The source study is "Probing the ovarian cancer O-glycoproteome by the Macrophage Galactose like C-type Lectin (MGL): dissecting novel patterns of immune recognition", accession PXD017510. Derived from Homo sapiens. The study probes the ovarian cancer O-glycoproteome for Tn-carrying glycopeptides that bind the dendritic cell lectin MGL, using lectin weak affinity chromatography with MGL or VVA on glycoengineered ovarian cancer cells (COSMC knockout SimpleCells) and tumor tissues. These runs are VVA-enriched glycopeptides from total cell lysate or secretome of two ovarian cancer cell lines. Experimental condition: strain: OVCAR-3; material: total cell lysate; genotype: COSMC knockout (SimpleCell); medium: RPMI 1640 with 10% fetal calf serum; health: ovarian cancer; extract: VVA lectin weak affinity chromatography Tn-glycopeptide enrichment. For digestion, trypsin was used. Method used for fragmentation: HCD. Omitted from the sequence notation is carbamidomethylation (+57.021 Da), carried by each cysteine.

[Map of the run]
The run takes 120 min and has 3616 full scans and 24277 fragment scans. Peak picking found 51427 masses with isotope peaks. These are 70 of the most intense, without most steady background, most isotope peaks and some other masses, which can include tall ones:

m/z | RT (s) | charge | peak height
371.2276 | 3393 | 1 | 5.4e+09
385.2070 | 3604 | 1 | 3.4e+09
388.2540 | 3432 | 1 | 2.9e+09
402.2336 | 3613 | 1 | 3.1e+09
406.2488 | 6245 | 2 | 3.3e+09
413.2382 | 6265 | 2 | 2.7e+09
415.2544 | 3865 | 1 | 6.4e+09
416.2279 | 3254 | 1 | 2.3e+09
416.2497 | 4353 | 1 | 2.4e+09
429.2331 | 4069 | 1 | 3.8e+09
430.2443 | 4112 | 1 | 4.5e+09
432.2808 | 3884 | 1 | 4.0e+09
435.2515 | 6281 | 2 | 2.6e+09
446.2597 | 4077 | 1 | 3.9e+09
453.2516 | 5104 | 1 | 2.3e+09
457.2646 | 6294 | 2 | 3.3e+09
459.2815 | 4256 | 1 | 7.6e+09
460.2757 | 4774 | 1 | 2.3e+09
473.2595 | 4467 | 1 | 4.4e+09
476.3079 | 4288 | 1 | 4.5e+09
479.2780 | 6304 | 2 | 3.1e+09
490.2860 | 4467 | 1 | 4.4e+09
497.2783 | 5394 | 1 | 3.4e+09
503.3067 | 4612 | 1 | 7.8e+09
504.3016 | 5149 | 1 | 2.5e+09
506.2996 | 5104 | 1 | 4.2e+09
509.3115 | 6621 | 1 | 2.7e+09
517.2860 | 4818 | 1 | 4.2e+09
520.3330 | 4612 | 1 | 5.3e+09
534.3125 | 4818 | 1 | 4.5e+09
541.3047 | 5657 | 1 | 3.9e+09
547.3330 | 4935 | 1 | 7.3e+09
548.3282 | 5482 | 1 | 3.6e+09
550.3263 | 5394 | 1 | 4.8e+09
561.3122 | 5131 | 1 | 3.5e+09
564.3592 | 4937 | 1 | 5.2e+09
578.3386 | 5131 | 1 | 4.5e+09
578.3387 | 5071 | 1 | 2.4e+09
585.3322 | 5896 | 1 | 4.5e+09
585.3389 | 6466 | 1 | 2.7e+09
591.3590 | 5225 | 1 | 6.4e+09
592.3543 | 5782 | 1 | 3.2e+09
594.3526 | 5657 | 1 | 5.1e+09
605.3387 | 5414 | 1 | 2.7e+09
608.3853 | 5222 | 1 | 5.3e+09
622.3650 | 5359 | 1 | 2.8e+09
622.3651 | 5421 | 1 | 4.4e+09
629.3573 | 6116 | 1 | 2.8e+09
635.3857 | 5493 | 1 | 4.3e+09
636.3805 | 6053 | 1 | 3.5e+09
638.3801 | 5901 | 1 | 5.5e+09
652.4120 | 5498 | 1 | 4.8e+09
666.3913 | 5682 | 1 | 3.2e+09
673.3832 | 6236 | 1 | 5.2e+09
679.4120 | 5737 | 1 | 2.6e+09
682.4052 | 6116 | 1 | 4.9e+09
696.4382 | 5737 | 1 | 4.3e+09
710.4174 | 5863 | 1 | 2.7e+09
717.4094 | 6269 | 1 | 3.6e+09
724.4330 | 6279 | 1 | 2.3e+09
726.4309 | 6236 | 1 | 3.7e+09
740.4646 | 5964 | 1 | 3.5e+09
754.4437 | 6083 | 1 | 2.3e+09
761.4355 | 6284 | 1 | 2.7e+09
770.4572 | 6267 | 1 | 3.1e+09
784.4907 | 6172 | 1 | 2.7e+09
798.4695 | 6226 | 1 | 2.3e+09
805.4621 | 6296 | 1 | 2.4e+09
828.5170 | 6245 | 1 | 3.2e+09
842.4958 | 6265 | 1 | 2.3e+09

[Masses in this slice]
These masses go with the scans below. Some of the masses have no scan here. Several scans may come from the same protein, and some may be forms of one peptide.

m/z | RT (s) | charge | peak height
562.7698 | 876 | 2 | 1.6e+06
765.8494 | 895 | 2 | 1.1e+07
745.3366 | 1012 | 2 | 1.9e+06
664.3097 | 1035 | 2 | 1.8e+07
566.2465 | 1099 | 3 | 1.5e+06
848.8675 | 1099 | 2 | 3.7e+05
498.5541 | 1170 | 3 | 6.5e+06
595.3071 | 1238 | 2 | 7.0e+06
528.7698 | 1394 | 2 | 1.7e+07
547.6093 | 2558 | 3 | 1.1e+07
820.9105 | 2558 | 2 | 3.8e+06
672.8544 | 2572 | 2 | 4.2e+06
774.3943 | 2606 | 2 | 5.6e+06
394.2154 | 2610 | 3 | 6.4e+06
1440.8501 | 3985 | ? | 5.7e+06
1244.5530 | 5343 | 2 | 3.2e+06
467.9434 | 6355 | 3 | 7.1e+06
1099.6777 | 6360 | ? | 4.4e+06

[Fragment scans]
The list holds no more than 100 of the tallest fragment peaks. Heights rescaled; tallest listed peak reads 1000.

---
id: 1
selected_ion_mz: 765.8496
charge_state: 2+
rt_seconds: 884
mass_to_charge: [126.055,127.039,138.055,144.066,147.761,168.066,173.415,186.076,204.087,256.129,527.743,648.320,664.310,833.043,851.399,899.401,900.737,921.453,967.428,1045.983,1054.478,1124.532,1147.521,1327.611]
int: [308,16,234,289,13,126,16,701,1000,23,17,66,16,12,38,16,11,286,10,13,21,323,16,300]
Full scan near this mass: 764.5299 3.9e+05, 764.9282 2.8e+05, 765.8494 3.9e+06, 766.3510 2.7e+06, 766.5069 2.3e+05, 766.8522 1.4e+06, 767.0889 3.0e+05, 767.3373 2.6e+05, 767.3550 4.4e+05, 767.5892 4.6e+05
Putative peptide: not identified

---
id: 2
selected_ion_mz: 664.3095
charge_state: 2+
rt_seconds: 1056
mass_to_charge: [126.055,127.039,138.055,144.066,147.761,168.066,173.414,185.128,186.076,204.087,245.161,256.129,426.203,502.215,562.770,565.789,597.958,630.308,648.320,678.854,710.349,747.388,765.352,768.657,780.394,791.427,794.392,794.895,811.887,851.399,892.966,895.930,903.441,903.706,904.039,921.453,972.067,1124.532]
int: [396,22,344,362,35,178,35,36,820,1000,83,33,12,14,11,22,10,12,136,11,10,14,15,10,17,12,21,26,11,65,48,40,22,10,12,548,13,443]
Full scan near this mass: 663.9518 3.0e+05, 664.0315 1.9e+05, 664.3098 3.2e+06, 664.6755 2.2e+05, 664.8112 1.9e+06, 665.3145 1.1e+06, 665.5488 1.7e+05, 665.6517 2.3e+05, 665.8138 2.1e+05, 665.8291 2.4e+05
Putative peptide: unknown

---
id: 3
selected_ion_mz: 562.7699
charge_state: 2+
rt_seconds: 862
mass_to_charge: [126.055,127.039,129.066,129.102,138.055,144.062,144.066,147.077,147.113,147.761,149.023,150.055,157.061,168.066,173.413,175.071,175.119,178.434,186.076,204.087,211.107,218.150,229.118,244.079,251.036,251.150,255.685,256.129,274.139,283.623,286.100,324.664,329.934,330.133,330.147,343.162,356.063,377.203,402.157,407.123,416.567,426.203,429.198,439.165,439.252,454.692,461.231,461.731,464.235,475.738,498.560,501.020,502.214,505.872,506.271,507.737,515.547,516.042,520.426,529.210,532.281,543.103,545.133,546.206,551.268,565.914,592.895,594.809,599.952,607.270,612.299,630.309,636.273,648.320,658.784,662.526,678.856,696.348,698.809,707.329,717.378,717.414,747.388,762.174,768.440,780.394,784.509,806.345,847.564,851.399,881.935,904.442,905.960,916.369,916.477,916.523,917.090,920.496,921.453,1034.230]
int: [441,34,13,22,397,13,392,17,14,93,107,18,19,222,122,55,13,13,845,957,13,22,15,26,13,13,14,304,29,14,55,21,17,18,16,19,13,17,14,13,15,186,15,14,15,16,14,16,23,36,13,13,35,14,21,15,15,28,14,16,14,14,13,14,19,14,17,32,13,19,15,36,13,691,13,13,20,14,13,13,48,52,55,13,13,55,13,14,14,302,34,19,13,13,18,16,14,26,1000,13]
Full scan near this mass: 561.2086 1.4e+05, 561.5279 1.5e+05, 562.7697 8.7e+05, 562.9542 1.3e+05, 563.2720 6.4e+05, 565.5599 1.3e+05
Putative peptide: SSVPSSTEK with O-linked sugar of composition HexNAc1 (+203.079 Da); the site is not settled
Confidence: 90%
Close rivals: nothing close
From: Mucin-1 (MUC1, P15941)
Marked peaks: y1-H2O = 129.102, HexNAc fragment oxonium = 138.055, HexNAc fragment oxonium = 144.066, a2 = 147.077, y1 = 147.113, b2-H2O = 157.061, HexNAc-2H2O oxonium = 168.066, b2 = 175.071, HexNAc-H2O oxonium = 186.076, HexNAc oxonium = 204.087, b3-H2O = 256.129, b3 = 274.139, y6++ = 324.664, y3 = 377.203, Y0++ = 461.231, Y0++ M+1 = 461.731, y4 = 464.235, PSSTE internal = 502.214, y5 = 551.268, y6-H2O = 630.309, y6 = 648.320, y7 = 747.388, Y0 = 921.453

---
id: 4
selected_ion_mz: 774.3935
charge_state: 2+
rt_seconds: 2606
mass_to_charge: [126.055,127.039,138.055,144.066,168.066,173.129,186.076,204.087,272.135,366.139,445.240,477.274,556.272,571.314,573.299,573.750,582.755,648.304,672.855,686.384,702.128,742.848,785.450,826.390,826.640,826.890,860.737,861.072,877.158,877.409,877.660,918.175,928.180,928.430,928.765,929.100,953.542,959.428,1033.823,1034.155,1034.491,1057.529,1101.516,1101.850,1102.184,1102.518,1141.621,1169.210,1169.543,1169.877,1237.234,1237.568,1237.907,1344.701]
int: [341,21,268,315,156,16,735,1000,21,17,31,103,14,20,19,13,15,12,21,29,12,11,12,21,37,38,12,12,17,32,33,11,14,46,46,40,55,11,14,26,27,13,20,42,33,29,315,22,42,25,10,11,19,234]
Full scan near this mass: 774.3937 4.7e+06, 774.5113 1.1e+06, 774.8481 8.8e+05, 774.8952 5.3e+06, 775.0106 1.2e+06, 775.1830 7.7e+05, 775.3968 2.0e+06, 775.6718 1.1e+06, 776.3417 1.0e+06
Putative peptide: S[HexNAc]T[HexNAc]PAVIQGPSGK
Confidence: 40%
Close rivals: other (confidence 60%)
From: Protein GPR108 (GPR108, Q9NPR9), if the peptide is right
Marked peaks: y5 = 445.240, y10++ = 477.274, y6-NH3 = 556.272, y6 = 573.299, y7 = 686.384, y8 = 785.450, y10 = 953.542

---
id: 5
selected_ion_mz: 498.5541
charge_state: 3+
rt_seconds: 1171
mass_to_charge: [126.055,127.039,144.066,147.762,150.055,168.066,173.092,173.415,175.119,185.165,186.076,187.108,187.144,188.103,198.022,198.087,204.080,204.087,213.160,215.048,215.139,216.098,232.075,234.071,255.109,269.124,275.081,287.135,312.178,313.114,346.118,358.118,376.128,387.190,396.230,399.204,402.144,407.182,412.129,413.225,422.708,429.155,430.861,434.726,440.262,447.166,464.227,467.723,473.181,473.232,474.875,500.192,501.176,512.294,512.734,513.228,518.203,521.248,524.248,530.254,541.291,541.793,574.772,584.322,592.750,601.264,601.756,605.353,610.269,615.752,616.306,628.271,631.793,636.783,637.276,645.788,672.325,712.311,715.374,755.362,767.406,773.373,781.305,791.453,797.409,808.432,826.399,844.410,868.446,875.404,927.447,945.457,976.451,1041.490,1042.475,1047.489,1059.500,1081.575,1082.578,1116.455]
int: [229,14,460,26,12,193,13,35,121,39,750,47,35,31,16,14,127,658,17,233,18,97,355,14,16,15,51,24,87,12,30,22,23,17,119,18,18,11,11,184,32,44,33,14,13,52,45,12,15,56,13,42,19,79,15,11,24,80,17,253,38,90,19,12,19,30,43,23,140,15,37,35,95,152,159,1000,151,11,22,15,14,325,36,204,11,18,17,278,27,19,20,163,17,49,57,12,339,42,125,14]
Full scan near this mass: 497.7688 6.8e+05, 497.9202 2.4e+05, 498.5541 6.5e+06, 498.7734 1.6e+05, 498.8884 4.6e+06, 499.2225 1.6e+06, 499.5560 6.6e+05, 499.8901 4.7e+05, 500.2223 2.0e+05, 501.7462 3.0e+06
Putative peptide: ACN[HexNAc]TATCVTHR
Confidence: 35%
Close rivals: ACNTAT[HexNAc]CVTHR (confidence 10%); ACNT[HexNAc]ATCVTHR (confidence 5%); other (confidence 50%)
From: Calcitonin gene-related peptide 2 (CALCB, P10092), if the peptide is right
Marked peaks, assuming the first: y1 = 175.119, a2 = 204.080, b2 = 232.075, y2 = 312.178, y6++ = 387.190, y3 = 413.225, y7++ = 422.708, y8-H2O++ = 464.227, y8++ = 473.232, y10+++ = 474.875, y4 = 512.294, y9++ = 631.793, y5 = 672.325, y6-H2O = 755.362, y6 = 773.373, y7-H2O = 826.399, y7 = 844.410, y8-H2O = 927.447, y8 = 945.457

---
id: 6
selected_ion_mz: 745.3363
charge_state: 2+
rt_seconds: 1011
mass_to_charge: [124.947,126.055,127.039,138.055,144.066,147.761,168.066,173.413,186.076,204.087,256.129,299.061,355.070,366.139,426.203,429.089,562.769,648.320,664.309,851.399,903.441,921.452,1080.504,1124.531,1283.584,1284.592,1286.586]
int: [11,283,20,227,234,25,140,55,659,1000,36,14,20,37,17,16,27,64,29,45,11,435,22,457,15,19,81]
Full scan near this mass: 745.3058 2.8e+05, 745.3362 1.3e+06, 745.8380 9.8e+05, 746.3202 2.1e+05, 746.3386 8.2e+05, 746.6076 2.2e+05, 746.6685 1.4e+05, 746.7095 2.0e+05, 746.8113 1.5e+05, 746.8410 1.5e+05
Putative peptide: none found

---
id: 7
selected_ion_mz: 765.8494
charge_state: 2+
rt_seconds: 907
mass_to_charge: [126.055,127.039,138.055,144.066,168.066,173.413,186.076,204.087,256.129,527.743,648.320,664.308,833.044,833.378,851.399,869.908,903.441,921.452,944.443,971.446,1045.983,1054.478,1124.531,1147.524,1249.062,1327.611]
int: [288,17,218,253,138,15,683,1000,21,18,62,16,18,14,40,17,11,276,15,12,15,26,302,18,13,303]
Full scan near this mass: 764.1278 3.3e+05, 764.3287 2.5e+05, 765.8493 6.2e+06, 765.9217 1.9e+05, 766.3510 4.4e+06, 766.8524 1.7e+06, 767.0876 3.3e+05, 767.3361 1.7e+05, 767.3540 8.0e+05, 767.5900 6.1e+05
Putative peptide: unidentified

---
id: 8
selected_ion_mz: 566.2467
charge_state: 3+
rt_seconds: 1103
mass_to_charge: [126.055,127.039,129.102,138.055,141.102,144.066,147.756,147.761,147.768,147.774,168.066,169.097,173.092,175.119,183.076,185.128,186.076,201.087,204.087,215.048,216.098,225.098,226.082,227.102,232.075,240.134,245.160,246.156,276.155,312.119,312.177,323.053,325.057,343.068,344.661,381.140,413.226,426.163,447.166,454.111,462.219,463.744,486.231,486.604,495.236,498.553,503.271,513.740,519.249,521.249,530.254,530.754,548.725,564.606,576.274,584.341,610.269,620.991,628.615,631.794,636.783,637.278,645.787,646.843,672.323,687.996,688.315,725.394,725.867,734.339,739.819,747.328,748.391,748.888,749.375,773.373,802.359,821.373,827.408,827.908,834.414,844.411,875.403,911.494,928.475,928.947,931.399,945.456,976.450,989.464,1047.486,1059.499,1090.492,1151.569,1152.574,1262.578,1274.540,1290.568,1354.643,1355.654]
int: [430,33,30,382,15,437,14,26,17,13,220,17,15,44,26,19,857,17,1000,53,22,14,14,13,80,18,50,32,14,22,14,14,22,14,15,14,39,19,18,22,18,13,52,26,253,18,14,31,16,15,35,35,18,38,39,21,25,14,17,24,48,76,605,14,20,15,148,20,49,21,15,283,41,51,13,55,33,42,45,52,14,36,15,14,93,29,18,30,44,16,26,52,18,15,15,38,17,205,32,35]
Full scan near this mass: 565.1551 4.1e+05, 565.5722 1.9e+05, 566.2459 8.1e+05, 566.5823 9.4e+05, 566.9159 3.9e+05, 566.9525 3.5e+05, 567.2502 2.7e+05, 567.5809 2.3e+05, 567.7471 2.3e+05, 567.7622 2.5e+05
Putative peptide: ACNTATCVTHR with O-linked sugar of composition HexNAc2 (+406.159 Da); the site is not settled
Confidence: 90%
Close rivals: nothing close
From: Calcitonin gene-related peptide 2 (CALCB, P10092)
Marked peaks: HexNAc fragment oxonium = 138.055, HexNAc fragment oxonium = 144.066, HexNAc-2H2O oxonium = 168.066, TA internal = 173.092, y1 = 175.119, HexNAc-H2O oxonium = 186.076, HexNAc oxonium = 204.087, NT internal = 216.098, b2 = 232.075, y2 = 312.177, y3 = 413.226, b4 = 447.166, Y1+++ = 498.553, y9-H2O++ = 521.249, y9++ = 530.254, y9++ M+1 = 530.754, y10++ = 610.269, Y0++ = 645.787, y5 = 672.323, Y1++ = 747.328, y6 = 773.373, y7 = 844.411, y8 = 945.456, y9 = 1059.499, Y0 = 1290.568

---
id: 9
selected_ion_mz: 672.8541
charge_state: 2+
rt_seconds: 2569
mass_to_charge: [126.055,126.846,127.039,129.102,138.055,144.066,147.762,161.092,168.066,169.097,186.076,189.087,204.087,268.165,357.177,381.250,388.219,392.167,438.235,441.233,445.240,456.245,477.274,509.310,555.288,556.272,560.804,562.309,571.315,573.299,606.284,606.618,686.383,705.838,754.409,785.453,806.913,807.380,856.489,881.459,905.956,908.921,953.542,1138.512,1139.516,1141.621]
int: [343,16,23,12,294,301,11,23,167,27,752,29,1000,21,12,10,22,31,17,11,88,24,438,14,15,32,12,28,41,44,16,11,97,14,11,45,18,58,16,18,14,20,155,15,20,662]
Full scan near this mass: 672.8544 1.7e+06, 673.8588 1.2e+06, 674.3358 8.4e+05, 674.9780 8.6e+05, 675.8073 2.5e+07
Putative peptide: STPAVIQGPSGK + O-linked sugar of composition HexNAc1 (+203.079 Da) (site open)
Confidence: 90%
Close rivals: nothing close
From: Protein GPR108 (GPR108, Q9NPR9)
Marked peaks: y1-H2O = 129.102, HexNAc fragment oxonium = 138.055, HexNAc fragment oxonium = 144.066, a2 = 161.092, HexNAc-2H2O oxonium = 168.066, PA internal = 169.097, HexNAc-H2O oxonium = 186.076, b2 = 189.087, HexNAc oxonium = 204.087, PAV internal = 268.165, b4 = 357.177, PAVI internal = 381.250, y4 = 388.219, b5-H2O = 438.235, y5 = 445.240, b5 = 456.245, y10++ = 477.274, PAVIQ internal = 509.310, y6-H2O = 555.288, y6-NH3 = 556.272, Y0++ = 571.315, y6 = 573.299, y7 = 686.383, b8 = 754.409, y8 = 785.453, y9 = 856.489, y10 = 953.542, Y0 = 1141.621

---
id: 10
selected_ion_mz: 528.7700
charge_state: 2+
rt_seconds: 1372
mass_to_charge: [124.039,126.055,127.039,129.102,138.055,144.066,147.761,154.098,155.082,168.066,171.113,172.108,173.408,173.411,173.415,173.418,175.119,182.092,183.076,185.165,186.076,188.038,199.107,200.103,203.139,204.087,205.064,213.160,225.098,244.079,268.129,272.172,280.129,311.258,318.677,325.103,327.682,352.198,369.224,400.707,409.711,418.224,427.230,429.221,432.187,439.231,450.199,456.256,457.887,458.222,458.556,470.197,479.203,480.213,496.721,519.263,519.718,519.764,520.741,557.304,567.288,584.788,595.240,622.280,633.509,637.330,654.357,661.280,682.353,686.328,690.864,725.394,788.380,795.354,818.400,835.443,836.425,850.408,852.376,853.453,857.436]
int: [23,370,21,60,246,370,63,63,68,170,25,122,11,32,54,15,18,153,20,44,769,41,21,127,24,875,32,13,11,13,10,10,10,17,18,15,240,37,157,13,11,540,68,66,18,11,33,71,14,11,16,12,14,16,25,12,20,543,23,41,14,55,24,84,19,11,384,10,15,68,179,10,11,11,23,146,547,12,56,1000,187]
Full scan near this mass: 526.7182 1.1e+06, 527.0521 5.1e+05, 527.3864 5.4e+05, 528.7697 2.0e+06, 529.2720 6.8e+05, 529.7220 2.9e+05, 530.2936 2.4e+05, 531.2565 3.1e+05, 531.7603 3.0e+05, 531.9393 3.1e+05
Putative peptide: QAPTSPPR + O-linked sugar of composition HexNAc1 (+203.079 Da) (site open)
Confidence: 90%
Close rivals: nothing close
From: Immunoglobulin superfamily member 8 (IGSF8, Q969P0)
Marked peaks: HexNAc fragment oxonium = 138.055, HexNAc fragment oxonium = 144.066, HexNAc-2H2O oxonium = 168.066, PT-CO internal = 171.113, a2 = 172.108, y1 = 175.119, b2-H2O = 182.092, b2-NH3 = 183.076, HexNAc-H2O oxonium = 186.076, PT internal = 199.107, b2 = 200.103, HexNAc oxonium = 204.087, y2 = 272.172, b3-NH3 = 280.129, y6-H2O++ = 318.677, y6++ = 327.682, y3-NH3 = 352.198, y3 = 369.224, Y0++ = 427.230, y4-NH3 = 439.231, y4 = 456.256, y5 = 557.304, y6-NH3 = 637.330, y6 = 654.357, y7 = 725.394, Y0 = 853.453

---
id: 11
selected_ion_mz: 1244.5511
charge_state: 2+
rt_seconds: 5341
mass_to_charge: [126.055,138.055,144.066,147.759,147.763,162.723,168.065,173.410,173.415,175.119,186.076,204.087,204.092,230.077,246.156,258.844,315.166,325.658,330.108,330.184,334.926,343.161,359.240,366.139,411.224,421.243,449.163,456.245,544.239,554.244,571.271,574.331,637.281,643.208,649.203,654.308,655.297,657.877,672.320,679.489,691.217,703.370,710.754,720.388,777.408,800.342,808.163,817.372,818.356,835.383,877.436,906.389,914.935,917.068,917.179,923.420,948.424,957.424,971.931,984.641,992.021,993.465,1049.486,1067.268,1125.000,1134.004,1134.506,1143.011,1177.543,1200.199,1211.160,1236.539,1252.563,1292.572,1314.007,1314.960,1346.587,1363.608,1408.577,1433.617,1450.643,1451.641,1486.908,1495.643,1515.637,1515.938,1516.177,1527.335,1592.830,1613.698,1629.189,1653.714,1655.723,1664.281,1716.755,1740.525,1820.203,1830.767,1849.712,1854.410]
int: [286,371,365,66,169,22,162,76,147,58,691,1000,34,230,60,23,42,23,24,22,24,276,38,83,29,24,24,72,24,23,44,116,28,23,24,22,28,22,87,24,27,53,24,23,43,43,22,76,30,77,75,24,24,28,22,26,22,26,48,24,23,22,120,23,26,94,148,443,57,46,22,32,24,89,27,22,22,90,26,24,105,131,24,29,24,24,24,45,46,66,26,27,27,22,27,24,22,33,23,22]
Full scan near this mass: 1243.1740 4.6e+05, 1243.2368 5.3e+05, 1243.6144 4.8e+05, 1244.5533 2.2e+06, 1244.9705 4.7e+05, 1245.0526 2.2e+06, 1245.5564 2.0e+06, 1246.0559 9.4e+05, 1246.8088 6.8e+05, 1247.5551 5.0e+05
Putative peptide: DNLLDTYS[HexNAc]ADQGDSSEGGTLAR
Confidence: 90%
Close rivals: nothing close
From: Sulfhydryl oxidase 2 (QSOX2, Q6ZRP7)
Marked peaks: y1 = 175.119, b2 = 230.077, y2 = 246.156, a3 = 315.166, b3 = 343.161, y3 = 359.240, b4 = 456.245, b5-NH3 = 554.244, b5 = 571.271, y6 = 574.331, b6-H2O = 654.308, b6-NH3 = 655.297, b6 = 672.320, y7 = 703.370, b7-H2O = 817.372, b7-NH3 = 818.356, b7 = 835.383, y9 = 877.436, y11 = 1049.486, y12 = 1177.543, y13 = 1292.572, y14-NH3 = 1346.587, y14 = 1363.608, y15 = 1653.714

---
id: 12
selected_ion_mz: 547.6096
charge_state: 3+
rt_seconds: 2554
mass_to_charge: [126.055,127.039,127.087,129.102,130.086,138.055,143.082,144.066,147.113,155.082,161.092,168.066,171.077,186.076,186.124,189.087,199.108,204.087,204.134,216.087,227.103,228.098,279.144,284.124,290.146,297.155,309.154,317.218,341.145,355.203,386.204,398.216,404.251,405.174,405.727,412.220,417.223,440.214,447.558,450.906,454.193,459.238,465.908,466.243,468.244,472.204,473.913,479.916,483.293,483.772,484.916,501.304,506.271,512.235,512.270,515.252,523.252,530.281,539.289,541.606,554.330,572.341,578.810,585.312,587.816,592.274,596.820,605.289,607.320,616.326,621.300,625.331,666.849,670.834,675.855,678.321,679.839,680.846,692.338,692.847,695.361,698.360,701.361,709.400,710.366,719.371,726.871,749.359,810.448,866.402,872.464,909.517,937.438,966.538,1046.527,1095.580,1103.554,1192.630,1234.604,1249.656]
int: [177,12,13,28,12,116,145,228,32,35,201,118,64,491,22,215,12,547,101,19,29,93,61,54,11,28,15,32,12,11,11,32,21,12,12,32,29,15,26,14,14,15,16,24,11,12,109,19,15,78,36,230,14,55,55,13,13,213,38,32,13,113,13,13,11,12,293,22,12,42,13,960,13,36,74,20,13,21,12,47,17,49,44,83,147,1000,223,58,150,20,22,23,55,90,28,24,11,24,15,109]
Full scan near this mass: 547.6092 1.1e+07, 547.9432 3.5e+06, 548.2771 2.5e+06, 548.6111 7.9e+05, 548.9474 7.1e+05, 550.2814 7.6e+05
Putative peptide: STGPEGVTHAPSLGK + O-linked sugar of composition HexNAc1 (+203.079 Da) (site open)
Confidence: 90%
Close rivals: nothing close
From: Fibulin-2 (FBLN2, P98095)
Marked peaks: GP-CO internal = 127.087, y1-H2O = 129.102, y1-NH3 = 130.086, HexNAc fragment oxonium = 138.055, HexNAc fragment oxonium = 144.066, y1 = 147.113, GP internal = 155.082, a2 = 161.092, HexNAc-2H2O oxonium = 168.066, b2-H2O = 171.077, HexNAc-H2O oxonium = 186.076, y2-H2O = 186.124, b2 = 189.087, PE-CO internal = 199.108, HexNAc oxonium = 204.087, y2 = 204.134, PE internal = 227.103, b3-H2O = 228.098, GPE internal = 284.124, y3 = 317.218, GPEG internal = 341.145, y7++ = 355.203, y12+++ = 398.216, y4 = 404.251, y8++ = 405.727, y13+++ = 417.223, y14+++ = 450.906, b5-H2O = 454.193, b5 = 472.204, Y0+++ = 479.916, y5-H2O = 483.293, y10++ = 483.772, y5 = 501.304, y11-H2O++ = 539.289, y6-H2O = 554.330, y6 = 572.341, y12-H2O++ = 587.816, y12++ = 596.820, y13-H2O++ = 616.326, PEGVTH internal = 621.300, y13++ = 625.331, y14-H2O++ = 666.849, y14++ = 675.855, y7 = 709.400, Y0++ = 719.371, y8 = 810.448, b9 = 866.402, y9 = 909.517, b10 = 937.438, y10 = 966.538, y11 = 1095.580, y12 = 1192.630, b13 = 1234.604, y13 = 1249.656

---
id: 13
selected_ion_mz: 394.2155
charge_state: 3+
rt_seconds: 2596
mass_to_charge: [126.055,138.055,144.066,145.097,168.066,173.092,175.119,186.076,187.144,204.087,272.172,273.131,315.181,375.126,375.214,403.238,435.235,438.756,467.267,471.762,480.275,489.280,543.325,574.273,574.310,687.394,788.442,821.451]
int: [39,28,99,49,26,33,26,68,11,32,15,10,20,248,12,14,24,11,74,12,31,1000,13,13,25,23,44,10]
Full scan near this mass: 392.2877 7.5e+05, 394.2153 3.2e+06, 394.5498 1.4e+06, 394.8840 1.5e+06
Putative peptide: no peptide assigned

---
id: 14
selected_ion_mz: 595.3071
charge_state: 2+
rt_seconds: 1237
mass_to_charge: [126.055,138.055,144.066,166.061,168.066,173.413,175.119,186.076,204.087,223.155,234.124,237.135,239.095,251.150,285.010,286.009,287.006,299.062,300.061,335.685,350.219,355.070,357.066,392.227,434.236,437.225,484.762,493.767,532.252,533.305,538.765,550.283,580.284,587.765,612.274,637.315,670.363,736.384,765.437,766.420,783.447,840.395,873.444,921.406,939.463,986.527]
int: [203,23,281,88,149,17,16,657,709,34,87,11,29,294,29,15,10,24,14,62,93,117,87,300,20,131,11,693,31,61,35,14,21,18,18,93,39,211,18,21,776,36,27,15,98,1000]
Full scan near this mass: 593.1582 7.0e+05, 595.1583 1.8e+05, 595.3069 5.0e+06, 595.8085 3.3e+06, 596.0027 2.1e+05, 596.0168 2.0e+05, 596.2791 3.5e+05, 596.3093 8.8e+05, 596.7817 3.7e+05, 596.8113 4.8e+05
Putative peptide: IHT[HexNAc]GLS[HexNAc]R
Confidence: 30%
Close rivals: other (confidence 70%)
From: 2-oxoglutarate dehydrogenase-like, mitochondrial (OGDHL, Q9ULD0), if the peptide is right
Marked peaks: y1 = 175.119, a2 = 223.155, b2 = 251.150, y6++ = 538.765, y5 = 939.463

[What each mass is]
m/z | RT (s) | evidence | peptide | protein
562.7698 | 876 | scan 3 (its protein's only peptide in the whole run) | SSVPSSTEK, carrying O-linked sugar of composition HexNAc1 (+203.079 Da) at an undetermined site | MUC1 (rests on one peptide)
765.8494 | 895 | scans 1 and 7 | no label | -
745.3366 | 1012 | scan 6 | no label | -
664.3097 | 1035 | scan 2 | no label | -
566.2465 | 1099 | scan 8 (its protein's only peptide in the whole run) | ACNTATCVTHR with O-linked sugar of composition HexNAc2 (+406.159 Da); the site is not settled | CALCB (rests on one peptide)
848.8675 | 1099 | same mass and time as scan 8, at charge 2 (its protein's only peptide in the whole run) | ACNTATCVTHR with O-linked sugar of composition HexNAc2 (+406.159 Da); the site is not settled | CALCB (rests on one peptide)
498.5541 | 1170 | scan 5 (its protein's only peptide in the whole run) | ACN[HexNAc]TATCVTHR (only a guess) | CALCB, if the peptide is right (rests on one peptide)
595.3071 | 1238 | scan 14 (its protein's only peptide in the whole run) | IHT[HexNAc]GLS[HexNAc]R (only a guess) | OGDHL, if the peptide is right (rests on one peptide)
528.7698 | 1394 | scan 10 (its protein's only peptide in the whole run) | QAPTSPPR and O-linked sugar of composition HexNAc1 (+203.079 Da), position not fixed by the fragments | IGSF8 (rests on one peptide)
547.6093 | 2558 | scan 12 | STGPEGVTHAPSLGK plus O-linked sugar of composition HexNAc1 (+203.079 Da), site not determined | FBLN2
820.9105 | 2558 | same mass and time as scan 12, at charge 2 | STGPEGVTHAPSLGK and O-linked sugar of composition HexNAc1 (+203.079 Da), position not fixed by the fragments | FBLN2
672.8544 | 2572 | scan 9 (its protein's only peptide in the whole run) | STPAVIQGPSGK and O-linked sugar of composition HexNAc1 (+203.079 Da), position not fixed by the fragments | GPR108 (rests on one peptide)
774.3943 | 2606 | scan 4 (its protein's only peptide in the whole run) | S[HexNAc]T[HexNAc]PAVIQGPSGK (only a guess) | GPR108, if the peptide is right (rests on one peptide)
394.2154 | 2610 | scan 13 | no label | -
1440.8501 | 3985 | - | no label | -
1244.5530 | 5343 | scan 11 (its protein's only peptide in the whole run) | DNLLDTYS[HexNAc]ADQGDSSEGGTLAR | QSOX2 (rests on one peptide)
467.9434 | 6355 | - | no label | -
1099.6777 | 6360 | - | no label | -